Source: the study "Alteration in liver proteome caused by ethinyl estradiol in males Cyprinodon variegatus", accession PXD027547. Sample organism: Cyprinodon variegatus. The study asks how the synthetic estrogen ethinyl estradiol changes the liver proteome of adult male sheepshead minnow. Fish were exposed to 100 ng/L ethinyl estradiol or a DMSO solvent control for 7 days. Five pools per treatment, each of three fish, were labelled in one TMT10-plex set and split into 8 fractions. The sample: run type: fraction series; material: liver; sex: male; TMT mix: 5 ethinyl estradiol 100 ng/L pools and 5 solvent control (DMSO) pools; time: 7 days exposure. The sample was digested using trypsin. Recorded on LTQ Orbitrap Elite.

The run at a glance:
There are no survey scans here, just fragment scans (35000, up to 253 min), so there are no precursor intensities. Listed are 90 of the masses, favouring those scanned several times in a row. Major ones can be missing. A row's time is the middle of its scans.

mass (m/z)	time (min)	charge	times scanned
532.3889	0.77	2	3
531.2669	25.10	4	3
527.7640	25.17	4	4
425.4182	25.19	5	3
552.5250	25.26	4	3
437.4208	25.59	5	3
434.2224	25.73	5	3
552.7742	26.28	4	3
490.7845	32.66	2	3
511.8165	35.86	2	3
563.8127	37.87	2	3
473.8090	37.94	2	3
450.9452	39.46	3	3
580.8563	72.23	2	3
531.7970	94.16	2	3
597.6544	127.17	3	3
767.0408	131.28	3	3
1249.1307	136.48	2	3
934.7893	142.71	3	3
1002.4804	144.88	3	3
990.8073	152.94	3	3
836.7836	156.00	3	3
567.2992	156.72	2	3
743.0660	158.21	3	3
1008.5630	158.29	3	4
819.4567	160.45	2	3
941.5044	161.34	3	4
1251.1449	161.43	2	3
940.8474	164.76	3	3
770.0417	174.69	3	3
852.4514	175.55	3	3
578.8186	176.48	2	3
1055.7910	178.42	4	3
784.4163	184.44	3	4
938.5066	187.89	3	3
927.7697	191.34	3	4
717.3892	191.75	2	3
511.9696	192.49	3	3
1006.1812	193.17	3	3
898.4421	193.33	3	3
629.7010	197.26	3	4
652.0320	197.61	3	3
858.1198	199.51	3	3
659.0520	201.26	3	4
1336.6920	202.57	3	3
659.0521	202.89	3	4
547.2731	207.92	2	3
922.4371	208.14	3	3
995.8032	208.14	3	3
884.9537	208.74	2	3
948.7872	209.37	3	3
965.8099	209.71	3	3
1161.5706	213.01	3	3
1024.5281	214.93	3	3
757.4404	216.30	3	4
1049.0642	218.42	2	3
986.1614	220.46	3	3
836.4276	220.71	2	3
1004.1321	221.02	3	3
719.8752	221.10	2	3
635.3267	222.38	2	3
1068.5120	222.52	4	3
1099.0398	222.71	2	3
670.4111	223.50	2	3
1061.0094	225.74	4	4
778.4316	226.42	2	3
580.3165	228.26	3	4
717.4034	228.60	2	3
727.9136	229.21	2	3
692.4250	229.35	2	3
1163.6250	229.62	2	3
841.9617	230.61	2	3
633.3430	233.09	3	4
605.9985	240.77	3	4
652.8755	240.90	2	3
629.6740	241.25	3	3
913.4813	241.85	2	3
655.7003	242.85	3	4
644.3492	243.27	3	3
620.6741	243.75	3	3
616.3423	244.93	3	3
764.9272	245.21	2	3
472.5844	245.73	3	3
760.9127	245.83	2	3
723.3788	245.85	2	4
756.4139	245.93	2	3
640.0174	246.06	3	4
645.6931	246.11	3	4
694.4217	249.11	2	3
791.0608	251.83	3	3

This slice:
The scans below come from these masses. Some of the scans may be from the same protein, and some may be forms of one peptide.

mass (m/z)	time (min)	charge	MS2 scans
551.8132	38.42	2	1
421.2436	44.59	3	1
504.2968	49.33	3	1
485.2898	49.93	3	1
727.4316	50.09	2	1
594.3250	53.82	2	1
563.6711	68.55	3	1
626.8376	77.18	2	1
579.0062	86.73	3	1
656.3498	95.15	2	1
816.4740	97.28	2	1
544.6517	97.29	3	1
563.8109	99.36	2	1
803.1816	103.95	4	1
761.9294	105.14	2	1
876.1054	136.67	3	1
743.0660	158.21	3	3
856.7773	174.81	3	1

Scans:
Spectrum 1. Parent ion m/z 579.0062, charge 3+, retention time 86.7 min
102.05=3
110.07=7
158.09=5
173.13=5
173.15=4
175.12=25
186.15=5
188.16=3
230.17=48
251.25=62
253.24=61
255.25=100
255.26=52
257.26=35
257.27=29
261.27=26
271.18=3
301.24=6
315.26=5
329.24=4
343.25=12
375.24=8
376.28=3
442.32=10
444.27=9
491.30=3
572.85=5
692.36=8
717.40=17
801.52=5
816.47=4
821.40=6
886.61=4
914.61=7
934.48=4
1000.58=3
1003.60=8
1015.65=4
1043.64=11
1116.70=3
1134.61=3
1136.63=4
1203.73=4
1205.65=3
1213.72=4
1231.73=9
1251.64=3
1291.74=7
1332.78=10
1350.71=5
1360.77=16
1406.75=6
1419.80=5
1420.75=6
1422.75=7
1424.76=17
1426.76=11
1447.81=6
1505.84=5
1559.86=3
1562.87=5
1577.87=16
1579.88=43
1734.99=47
Call: (+229.16)-VDK(+229.16)LETSESLR [almost certain]
From: Clathrin heavy chain (A0A3Q2D728)
Explained peaks:
  175.12 y1
  375.24 y3
  692.36 y6
  821.40 y7
  934.48 y8
  1291.74 y9
  329.24 b1
  444.27 b2
  801.52 b3
  914.61 b4
  572.85 b6++
  1231.73 b7
  1360.77 b8
  1447.81 b9
  158.09 y1-NH3
  271.18 y2-NH3
  1213.72 b7-H2O
  301.24 a1
  886.61 a4
  1203.73 a7
  1332.78 a8
  1419.80 a9
  1734.99 precursor
  102.05 E immonium
  230.17 whole tag

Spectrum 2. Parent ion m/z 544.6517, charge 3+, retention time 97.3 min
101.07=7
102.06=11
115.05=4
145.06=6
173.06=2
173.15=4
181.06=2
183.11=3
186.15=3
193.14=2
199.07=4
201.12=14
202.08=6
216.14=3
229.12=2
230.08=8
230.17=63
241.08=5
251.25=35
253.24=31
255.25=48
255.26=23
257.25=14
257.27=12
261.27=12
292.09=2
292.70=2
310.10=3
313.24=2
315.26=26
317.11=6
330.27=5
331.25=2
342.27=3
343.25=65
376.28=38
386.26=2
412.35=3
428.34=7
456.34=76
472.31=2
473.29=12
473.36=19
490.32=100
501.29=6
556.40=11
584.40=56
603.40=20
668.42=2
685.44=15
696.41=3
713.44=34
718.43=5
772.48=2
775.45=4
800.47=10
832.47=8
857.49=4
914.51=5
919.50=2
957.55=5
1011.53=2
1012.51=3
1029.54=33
Call: (+229.16)-ILQESGGDINK(+229.16) [almost certain]
From: N-acetyltaurine hydrolase (A0A3Q2EGX4)
Explained peaks:
  376.28 y1
  490.32 y2
  603.40 y3
  718.43 y4
  775.45 y5
  832.47 y6
  919.50 y7
  343.25 b1
  456.34 b2
  584.40 b3
  713.44 b4
  800.47 b5
  857.49 b6
  914.51 b7
  1029.54 b8
  472.31 y2-H2O
  473.29 y2-NH3
  696.41 b4-NH3
  1011.53 b8-H2O
  1012.51 b8-NH3
  315.26 a1
  428.34 a2
  556.40 a3
  685.44 a4
  772.48 a5
  115.05 internal GG
  145.06 internal SG
  173.06 internal GD
  201.12 internal DI-CO
  202.08 internal SGG
  229.12 internal DI
  230.08 internal GGD
  317.11 internal SGGD
  101.07 Q immonium
  102.06 E immonium
  230.17 whole tag

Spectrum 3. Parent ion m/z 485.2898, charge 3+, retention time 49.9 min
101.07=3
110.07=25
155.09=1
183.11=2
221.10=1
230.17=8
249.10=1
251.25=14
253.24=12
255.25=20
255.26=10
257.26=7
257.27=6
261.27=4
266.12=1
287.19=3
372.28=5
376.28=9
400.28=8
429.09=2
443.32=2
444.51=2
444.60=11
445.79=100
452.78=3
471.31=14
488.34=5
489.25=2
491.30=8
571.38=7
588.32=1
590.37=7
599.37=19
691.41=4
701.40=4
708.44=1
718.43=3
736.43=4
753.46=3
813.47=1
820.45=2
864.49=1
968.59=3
Call: (+229.16)-GIAQHQVDK(+229.16) [almost certain]
From: N-acetyltaurine hydrolase (A0A3Q2EGX4)
Explained peaks:
  376.28 y1
  491.30 y2
  590.37 y3
  718.43 y4
  287.19 b1
  400.28 b2
  471.31 b3
  599.37 b4
  736.43 b5
  864.49 b6
  701.40 y4-NH3
  372.28 a2
  443.32 a3
  571.38 a4
  708.44 a5
  101.07 Q immonium
  110.07 H immonium
  230.17 whole tag

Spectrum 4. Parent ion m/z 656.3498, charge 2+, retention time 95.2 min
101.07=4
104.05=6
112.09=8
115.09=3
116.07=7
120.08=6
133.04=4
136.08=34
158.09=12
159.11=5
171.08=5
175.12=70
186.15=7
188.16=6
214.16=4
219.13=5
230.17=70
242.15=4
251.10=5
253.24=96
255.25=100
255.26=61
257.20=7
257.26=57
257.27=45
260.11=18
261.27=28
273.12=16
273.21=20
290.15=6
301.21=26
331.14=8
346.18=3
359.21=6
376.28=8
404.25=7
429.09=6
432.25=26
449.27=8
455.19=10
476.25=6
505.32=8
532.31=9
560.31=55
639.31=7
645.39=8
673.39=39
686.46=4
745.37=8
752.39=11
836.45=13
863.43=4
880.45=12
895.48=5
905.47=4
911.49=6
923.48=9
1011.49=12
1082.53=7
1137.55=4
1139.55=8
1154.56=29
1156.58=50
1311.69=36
Call: (+229.16)-AMQLYSVDR [almost certain]
From: Clathrin heavy chain (A0A3Q2D728)
Explained peaks:
  175.12 y1
  290.15 y2
  476.25 y4
  639.31 y5
  752.39 y6
  880.45 y7
  1011.49 y8
  301.21 b1
  432.25 b2
  560.31 b3
  673.39 b4
  836.45 b5
  923.48 b6
  158.09 y1-NH3
  273.12 y2-NH3
  863.43 y7-NH3
  905.47 b6-H2O
  273.21 a1
  404.25 a2
  532.31 a3
  645.39 a4
  1311.69 precursor
  101.07 Q immonium
  104.05 M immonium
  112.09 R-NH3 immonium
  136.08 Y immonium
  230.17 whole tag

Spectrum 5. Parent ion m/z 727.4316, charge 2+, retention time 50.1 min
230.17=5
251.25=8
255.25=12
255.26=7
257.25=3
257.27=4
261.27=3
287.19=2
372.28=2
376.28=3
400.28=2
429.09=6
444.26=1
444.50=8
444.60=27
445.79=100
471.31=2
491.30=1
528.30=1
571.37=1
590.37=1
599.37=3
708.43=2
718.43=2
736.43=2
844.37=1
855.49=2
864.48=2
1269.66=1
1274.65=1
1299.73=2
The same neutral mass as scan 3, in a different charge state and at about the same time. The peaks in common include that scan's b3, b4, b5, b6, y1, y2, y3 and y4.
Call: (+229.16)-GIAQHQVDK(+229.16) [highly likely]
From: N-acetyltaurine hydrolase (A0A3Q2EGX4)
Explained peaks:
  376.28 y1
  491.30 y2
  590.37 y3
  718.43 y4
  855.49 y5
  287.19 b1
  400.28 b2
  471.31 b3
  599.37 b4
  736.43 b5
  864.48 b6
  372.28 a2
  571.37 a4
  708.43 a5
  230.17 whole tag

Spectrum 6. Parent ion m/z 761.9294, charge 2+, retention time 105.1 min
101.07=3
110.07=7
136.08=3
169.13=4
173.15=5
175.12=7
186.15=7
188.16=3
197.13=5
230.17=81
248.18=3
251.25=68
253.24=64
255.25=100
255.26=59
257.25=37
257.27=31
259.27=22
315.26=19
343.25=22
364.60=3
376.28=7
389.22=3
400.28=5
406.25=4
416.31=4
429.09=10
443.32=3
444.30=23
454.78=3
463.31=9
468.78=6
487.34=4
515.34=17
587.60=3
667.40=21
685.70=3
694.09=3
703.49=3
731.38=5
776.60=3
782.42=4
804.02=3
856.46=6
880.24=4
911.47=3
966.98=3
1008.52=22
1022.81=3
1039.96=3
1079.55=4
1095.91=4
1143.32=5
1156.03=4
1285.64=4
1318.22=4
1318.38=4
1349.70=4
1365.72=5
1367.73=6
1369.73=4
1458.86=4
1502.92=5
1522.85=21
Call: (+229.16)-LTAPEDGFSK(+229.16) [almost certain]
From: Nucleoporin 205 (A0A3Q2CDR8)
Explained peaks:
  376.28 y1
  463.31 y2
  667.40 y4
  782.42 y5
  911.47 y6
  1008.52 y7
  1079.55 y8
  343.25 b1
  444.30 b2
  515.34 b3
  856.46 b6
  315.26 a1
  416.31 a2
  487.34 a3
  1522.85 precursor
  230.17 whole tag

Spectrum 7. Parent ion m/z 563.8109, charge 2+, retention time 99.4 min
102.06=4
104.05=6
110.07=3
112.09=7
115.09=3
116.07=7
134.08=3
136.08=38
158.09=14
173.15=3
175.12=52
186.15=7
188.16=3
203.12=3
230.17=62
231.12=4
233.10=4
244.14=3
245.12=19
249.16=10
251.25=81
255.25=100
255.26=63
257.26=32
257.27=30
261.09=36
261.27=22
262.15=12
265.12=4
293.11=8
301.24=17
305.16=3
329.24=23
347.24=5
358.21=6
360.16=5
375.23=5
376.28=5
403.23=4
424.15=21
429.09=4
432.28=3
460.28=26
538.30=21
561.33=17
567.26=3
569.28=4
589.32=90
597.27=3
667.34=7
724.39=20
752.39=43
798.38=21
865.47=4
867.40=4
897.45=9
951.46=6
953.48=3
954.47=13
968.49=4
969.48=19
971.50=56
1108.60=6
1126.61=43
Call: (+229.16)-VMEYISR [almost certain]
From: Clathrin heavy chain (A0A3Q2D728)
Explained peaks:
  175.12 y1
  262.15 y2
  375.23 y3
  538.30 y4
  667.34 y5
  798.38 y6
  329.24 b1
  460.28 b2
  589.32 b3
  752.39 b4
  865.47 b5
  158.09 y1-NH3
  244.14 y2-H2O
  245.12 y2-NH3
  358.21 y3-NH3
  301.24 a1
  432.28 a2
  561.33 a3
  724.39 a4
  1126.61 precursor
  424.15 internal MEY
  102.06 E immonium
  104.05 M immonium
  112.09 R-NH3 immonium
  136.08 Y immonium
  230.17 whole tag

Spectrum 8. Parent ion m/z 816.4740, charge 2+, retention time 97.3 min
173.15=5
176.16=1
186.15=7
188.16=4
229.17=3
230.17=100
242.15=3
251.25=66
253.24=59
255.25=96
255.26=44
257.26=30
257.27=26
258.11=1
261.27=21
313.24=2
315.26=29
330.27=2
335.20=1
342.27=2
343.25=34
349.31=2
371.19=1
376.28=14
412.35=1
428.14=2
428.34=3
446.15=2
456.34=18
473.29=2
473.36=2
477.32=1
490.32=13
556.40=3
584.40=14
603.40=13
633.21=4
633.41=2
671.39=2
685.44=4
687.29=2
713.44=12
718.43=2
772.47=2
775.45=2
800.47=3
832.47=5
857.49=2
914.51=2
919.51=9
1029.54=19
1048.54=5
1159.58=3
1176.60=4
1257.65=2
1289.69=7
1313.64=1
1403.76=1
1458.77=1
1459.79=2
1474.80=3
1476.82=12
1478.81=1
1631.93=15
The same neutral mass as scan 2, at another charge and at about the same time. Recurring here: that scan's b8, y1, y2, y3, y4, y5, y6 and y7.
Call: (+229.16)-ILQESGGDINK(+229.16) [almost certain]
From: N-acetyltaurine hydrolase (A0A3Q2EGX4)
Explained peaks:
  376.28 y1
  490.32 y2
  603.40 y3
  718.43 y4
  775.45 y5
  832.47 y6
  919.51 y7
  1048.54 y8
  1176.60 y9
  1289.69 y10
  343.25 b1
  456.34 b2
  584.40 b3
  713.44 b4
  800.47 b5
  857.49 b6
  914.51 b7
  1029.54 b8
  473.29 y2-NH3
  1159.58 y9-NH3
  315.26 a1
  428.34 a2
  556.40 a3
  685.44 a4
  772.47 a5
  1631.93 precursor
  371.19 internal LQE
  230.17 whole tag

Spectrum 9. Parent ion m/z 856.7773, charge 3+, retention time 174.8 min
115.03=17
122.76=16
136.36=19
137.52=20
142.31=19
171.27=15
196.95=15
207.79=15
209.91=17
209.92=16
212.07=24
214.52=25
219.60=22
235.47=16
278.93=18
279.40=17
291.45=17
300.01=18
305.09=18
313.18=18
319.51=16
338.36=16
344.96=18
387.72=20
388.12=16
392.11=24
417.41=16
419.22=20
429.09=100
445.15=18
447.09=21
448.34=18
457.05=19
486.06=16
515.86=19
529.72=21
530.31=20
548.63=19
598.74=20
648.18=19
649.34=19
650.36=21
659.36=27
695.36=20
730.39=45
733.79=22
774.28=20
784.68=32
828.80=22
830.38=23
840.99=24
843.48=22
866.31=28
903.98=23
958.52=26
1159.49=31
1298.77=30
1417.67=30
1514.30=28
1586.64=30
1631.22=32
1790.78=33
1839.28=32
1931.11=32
Call: (+229.16)-SVNEALNNLFITEEDYQALR [highly likely]
From: Clathrin heavy chain (A0A3Q2D728)
Explained peaks:
  650.36 y5
  530.31 b3
  659.36 b4
  730.39 b5
  843.48 b6

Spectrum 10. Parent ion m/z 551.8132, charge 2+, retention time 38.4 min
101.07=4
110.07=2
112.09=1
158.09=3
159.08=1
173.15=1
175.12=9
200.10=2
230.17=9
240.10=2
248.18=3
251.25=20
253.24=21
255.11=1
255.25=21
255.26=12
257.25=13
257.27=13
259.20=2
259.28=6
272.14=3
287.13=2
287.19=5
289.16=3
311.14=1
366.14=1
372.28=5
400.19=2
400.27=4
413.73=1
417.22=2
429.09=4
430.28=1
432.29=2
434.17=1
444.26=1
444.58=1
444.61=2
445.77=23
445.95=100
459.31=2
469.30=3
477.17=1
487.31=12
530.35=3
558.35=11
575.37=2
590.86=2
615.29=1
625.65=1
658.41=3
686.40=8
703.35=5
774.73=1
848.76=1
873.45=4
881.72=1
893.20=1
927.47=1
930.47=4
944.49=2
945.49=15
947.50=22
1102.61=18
Call: (+229.16)-GISAQQNR [almost certain]
From: Clathrin heavy chain (A0A3Q2D728)
Explained peaks:
  175.12 y1
  289.16 y2
  417.22 y3
  703.35 y6
  287.19 b1
  400.27 b2
  487.31 b3
  558.35 b4
  686.40 b5
  158.09 y1-NH3
  272.14 y2-NH3
  400.19 y3-NH3
  469.30 b3-H2O
  259.20 a1
  372.28 a2
  459.31 a3
  530.35 a4
  658.41 a5
  1102.61 precursor
  101.07 Q immonium
  112.09 R-NH3 immonium
  230.17 whole tag

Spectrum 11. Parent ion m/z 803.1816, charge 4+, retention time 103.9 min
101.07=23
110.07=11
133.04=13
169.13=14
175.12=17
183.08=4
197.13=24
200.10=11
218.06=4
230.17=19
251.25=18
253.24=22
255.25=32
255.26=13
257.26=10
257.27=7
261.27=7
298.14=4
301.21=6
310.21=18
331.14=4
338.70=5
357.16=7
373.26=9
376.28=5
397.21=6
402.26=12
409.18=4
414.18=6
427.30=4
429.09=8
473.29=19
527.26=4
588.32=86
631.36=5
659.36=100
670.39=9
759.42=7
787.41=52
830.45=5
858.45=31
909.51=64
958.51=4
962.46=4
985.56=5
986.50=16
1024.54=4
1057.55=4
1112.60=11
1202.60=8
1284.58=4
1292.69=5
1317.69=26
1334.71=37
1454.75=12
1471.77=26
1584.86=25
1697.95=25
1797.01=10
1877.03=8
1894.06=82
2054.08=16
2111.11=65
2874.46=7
Call: (+229.16)-ATAN(+0.98)AQAQLGC(+57.02)PVIIHPGRDPAAPAEVVR [almost certain]
From: N-acetyltaurine hydrolase (A0A3Q2EGX4)
Explained peaks:
  175.12 y1
  373.26 y3
  670.39 y6
  909.51 y9
  1024.54 y10
  1334.71 y13
  1471.77 y14
  1584.86 y15
  1697.95 y16
  1797.01 y17
  1894.06 y18
  2054.08 y19
  2111.11 y20
  1112.60 y21++
  301.21 b1
  402.26 b2
  473.29 b3
  588.32 b4
  659.36 b5
  787.41 b6
  858.45 b7
  986.50 b8
  1317.69 y13-NH3
  1454.75 y14-NH3
  1877.03 y18-NH3
  631.36 a5
  759.42 a6
  830.45 a7
  958.51 a8
  169.13 internal PV-CO
  197.13 internal PV
  200.10 internal AQ
  218.06 internal GC(+57.02)
  298.14 internal PAE
  310.21 internal PVI
  331.14 internal LGC(+57.02)
  357.16 internal C(+57.02)PV
  397.21 internal PAEV
  414.18 internal GC(+57.02)PV
  101.07 Q immonium
  110.07 H immonium
  133.04 C(cam) immonium
  230.17 whole tag

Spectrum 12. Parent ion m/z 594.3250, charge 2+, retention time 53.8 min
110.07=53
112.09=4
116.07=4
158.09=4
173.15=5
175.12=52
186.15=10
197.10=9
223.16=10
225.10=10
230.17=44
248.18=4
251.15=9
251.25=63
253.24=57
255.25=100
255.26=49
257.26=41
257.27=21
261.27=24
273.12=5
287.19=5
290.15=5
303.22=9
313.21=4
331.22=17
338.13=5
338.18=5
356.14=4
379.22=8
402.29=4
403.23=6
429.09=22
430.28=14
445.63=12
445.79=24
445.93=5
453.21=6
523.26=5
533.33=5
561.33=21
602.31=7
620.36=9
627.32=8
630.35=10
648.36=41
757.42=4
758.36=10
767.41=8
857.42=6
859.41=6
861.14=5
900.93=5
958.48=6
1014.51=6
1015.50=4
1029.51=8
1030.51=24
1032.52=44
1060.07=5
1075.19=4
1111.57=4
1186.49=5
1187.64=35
Call: (+229.16)-TVMSHLDR [almost certain]
From: N-acetyltaurine hydrolase (A0A3Q2EGX4)
Explained peaks:
  175.12 y1
  290.15 y2
  403.23 y3
  627.32 y5
  758.36 y6
  857.42 y7
  331.22 b1
  430.28 b2
  561.33 b3
  648.36 b4
  158.09 y1-NH3
  273.12 y2-NH3
  523.26 y4-NH3
  630.35 b4-H2O
  767.41 b5-H2O
  303.22 a1
  402.29 a2
  533.33 a3
  620.36 a4
  1187.64 precursor
  338.13 internal MSH-H2O
  338.18 internal SHL
  356.14 internal MSH
  453.21 internal SHLD
  110.07 H immonium
  112.09 R-NH3 immonium
  230.17 whole tag

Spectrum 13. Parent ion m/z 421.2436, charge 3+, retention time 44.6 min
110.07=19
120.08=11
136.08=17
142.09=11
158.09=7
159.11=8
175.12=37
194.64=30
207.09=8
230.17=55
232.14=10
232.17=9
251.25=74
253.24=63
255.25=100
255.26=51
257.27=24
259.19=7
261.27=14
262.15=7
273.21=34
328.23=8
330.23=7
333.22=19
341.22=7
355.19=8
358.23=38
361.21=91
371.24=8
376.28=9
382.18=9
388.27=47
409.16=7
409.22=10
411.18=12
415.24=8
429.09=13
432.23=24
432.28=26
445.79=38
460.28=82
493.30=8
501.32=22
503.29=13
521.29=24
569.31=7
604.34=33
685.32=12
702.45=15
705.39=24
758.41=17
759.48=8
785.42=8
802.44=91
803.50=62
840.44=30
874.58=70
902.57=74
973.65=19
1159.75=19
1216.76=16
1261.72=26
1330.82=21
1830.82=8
Call: (+229.16)-QYVAAVHSR as its M+2 isotope [almost certain]
From: Nucleoporin 205 (A0A3Q2CDR8)
Explained peaks:
  175.12 y1
  262.15 y2
  569.31 y5
  358.23 b1
  521.29 b2
  158.09 y1-NH3
  382.18 y3-NH3
  361.21 y7-H2O++
  330.23 a1
  493.30 a2
  110.07 H immonium
  136.08 Y immonium
  230.17 whole tag

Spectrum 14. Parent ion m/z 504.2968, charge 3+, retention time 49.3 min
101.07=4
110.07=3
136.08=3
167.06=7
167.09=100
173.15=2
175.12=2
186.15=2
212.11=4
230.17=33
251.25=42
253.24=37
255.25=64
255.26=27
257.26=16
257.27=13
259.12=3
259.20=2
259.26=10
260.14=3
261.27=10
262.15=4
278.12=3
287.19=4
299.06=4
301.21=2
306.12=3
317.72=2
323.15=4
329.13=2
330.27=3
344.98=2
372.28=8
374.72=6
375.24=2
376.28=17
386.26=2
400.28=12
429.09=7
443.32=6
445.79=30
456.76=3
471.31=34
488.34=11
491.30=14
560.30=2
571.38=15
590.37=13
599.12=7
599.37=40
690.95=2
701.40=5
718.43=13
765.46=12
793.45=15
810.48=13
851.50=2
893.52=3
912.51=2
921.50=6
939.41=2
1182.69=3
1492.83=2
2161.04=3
Relative to scan 5, the neutral mass is about 57.02 Da heavier. Shared peaks include scan 5's b1, b2, b3, b4, y1, y2, y3 and y4. Shifted by that mass: scan 5's b5 to 793.45, b6 to 921.50, y5 to 912.51.
Call: (+229.16)-GIAQH(+57.02)QVDK(+229.16) [highly likely]
From: N-acetyltaurine hydrolase (A0A3Q2EGX4)
Explained peaks:
  376.28 y1
  491.30 y2
  590.37 y3
  718.43 y4
  912.51 y5
  456.76 y5++
  287.19 b1
  400.28 b2
  471.31 b3
  599.37 b4
  793.45 b5
  921.50 b6
  701.40 y4-NH3
  259.20 a1
  372.28 a2
  443.32 a3
  571.38 a4
  765.46 a5
  893.52 a6
  101.07 Q immonium
  110.07 H immonium
  230.17 whole tag

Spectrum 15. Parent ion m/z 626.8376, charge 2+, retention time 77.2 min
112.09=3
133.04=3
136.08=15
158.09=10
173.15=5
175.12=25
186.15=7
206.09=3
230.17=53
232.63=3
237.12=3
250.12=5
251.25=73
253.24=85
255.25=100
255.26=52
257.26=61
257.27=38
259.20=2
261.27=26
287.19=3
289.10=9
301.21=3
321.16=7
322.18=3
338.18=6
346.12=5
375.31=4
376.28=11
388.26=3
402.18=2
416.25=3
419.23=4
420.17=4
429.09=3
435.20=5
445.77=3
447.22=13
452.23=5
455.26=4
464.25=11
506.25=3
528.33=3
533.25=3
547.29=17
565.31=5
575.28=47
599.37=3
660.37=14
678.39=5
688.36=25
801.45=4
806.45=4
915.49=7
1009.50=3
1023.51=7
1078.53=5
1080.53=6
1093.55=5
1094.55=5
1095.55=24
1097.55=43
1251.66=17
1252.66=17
Call: (+229.16)-GC(+57.02)QIINYR [almost certain]
From: Clathrin heavy chain (A0A3Q2D728)
Explained peaks:
  175.12 y1
  338.18 y2
  452.23 y3
  565.31 y4
  678.39 y5
  806.45 y6
  287.19 b1
  447.22 b2
  575.28 b3
  688.36 b4
  801.45 b5
  915.49 b6
  158.09 y1-NH3
  321.16 y2-NH3
  435.20 y3-NH3
  259.20 a1
  419.23 a2
  547.29 a3
  660.37 a4
  1252.66 precursor
  402.18 internal C(+57.02)QI
  112.09 R-NH3 immonium
  133.04 C(cam) immonium
  136.08 Y immonium
  230.17 whole tag

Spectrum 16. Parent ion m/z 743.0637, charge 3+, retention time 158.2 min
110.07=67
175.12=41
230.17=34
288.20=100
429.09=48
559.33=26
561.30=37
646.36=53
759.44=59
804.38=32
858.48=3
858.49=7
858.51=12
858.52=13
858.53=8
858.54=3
Call: (+229.16)-LTDSIVSEVLHGADGTDIR [highly likely]
From: N-acetyltaurine hydrolase (A0A3Q2EGX4)
Explained peaks:
  175.12 y1
  288.20 y2
  561.30 y5
  804.38 y8
  559.33 b3
  646.36 b4
  759.44 b5
  858.52 b6
  110.07 H immonium
  230.17 whole tag

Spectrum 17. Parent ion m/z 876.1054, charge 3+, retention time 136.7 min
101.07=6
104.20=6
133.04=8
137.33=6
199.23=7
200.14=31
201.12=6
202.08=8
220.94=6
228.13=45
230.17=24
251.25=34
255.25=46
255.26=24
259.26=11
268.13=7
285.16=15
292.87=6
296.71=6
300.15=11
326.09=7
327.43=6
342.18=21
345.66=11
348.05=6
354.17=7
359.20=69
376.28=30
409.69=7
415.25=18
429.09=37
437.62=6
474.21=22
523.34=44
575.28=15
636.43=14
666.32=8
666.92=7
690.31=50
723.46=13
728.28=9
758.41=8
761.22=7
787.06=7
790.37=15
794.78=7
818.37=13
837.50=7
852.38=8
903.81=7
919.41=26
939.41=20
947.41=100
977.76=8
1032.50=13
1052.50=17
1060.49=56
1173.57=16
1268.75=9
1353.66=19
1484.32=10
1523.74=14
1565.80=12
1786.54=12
Call: (+229.16)-GQC(+57.02)DQELINVC(+57.02)NENSLFK(+229.16) [almost certain]
From: Clathrin heavy chain (A0A3Q2D728)
Explained peaks:
  376.28 y1
  523.34 y2
  636.43 y3
  723.46 y4
  837.50 y5
  415.25 b2
  575.28 b3
  690.31 b4
  818.37 b5
  947.41 b6
  1060.49 b7
  1173.57 b8
  790.37 a5
  919.41 a6
  1032.50 a7
  101.07 Q immonium
  133.04 C(cam) immonium
  230.17 whole tag

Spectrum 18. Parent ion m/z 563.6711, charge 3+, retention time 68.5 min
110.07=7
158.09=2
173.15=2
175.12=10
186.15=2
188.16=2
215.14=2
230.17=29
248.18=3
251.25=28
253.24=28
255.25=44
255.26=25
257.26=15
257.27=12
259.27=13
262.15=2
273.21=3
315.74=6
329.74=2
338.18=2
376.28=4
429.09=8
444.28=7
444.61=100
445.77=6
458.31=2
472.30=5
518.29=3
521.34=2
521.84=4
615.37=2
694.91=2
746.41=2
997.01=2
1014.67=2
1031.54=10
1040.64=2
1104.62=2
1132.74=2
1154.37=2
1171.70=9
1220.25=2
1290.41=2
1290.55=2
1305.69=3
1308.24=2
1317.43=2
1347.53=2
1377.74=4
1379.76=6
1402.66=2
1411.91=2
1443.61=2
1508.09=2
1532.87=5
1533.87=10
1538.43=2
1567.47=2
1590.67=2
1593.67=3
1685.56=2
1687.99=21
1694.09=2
Call: (+229.16)-AK(+229.16)PSTVETLER [highly likely]
From: Endoplasmic reticulum junction formation protein lunapark (A0A3Q2GNP7)
Explained peaks:
  175.12 y1
  518.29 y4
  746.41 y6
  1031.54 y9
  694.91 y10++
  329.74 b2++
  472.30 b5++
  521.84 b6++
  1171.70 b7
  158.09 y1-NH3
  273.21 a1
  230.17 whole tag

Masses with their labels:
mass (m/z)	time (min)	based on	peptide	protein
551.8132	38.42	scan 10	(+229.16)-GISAQQNR	Clathrin heavy chain (A0A3Q2D728)
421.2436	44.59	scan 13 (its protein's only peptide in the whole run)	(+229.16)-QYVAAVHSR as its M+2 isotope	Nucleoporin 205 (A0A3Q2CDR8) (rests on one peptide)
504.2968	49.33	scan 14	(+229.16)-GIAQH(+57.02)QVDK(+229.16)	N-acetyltaurine hydrolase (A0A3Q2EGX4)
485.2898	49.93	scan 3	(+229.16)-GIAQHQVDK(+229.16)	N-acetyltaurine hydrolase (A0A3Q2EGX4)
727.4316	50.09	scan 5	(+229.16)-GIAQHQVDK(+229.16)	N-acetyltaurine hydrolase (A0A3Q2EGX4)
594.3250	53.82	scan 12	(+229.16)-TVMSHLDR	N-acetyltaurine hydrolase (A0A3Q2EGX4)
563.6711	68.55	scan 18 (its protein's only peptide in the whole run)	(+229.16)-AK(+229.16)PSTVETLER	Endoplasmic reticulum junction formation protein lunapark (A0A3Q2GNP7) (rests on one peptide)
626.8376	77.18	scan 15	(+229.16)-GC(+57.02)QIINYR	Clathrin heavy chain (A0A3Q2D728)
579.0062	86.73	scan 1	(+229.16)-VDK(+229.16)LETSESLR	Clathrin heavy chain (A0A3Q2D728)
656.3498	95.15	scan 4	(+229.16)-AMQLYSVDR	Clathrin heavy chain (A0A3Q2D728)
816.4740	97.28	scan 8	(+229.16)-ILQESGGDINK(+229.16)	N-acetyltaurine hydrolase (A0A3Q2EGX4)
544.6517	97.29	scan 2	(+229.16)-ILQESGGDINK(+229.16)	N-acetyltaurine hydrolase (A0A3Q2EGX4)
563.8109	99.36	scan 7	(+229.16)-VMEYISR	Clathrin heavy chain (A0A3Q2D728)
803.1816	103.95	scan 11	(+229.16)-ATAN(+0.98)AQAQLGC(+57.02)PVIIHPGRDPAAPAEVVR	N-acetyltaurine hydrolase (A0A3Q2EGX4)
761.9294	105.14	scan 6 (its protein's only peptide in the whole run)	(+229.16)-LTAPEDGFSK(+229.16)	Nucleoporin 205 (A0A3Q2CDR8) (rests on one peptide)
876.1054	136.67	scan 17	(+229.16)-GQC(+57.02)DQELINVC(+57.02)NENSLFK(+229.16)	Clathrin heavy chain (A0A3Q2D728)
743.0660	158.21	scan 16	(+229.16)-LTDSIVSEVLHGADGTDIR	N-acetyltaurine hydrolase (A0A3Q2EGX4)
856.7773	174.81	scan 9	(+229.16)-SVNEALNNLFITEEDYQALR	Clathrin heavy chain (A0A3Q2D728)

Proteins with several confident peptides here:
- Scans 1, 4, 7, 9, 10, 15 and 17: 7 peptides of Clathrin heavy chain (A0A3Q2D728). These scans cover residues 151-158, 170-177, 181-189, 925-942, 1041-1047, 1463-1482 and 1611-1621 of its 1679 residues.
- Scans 2, 3, 5, 8, 11, 12, 14 and 16: 5 peptides of N-acetyltaurine hydrolase (A0A3Q2EGX4). These scans cover residues 145-163, 186-233 and 328-336 of its 349 residues.
- Scans 6 and 13: 2 peptides of Nucleoporin 205 (A0A3Q2CDR8). These scans cover residues 303-311 and 1426-1435 of its 1988 residues.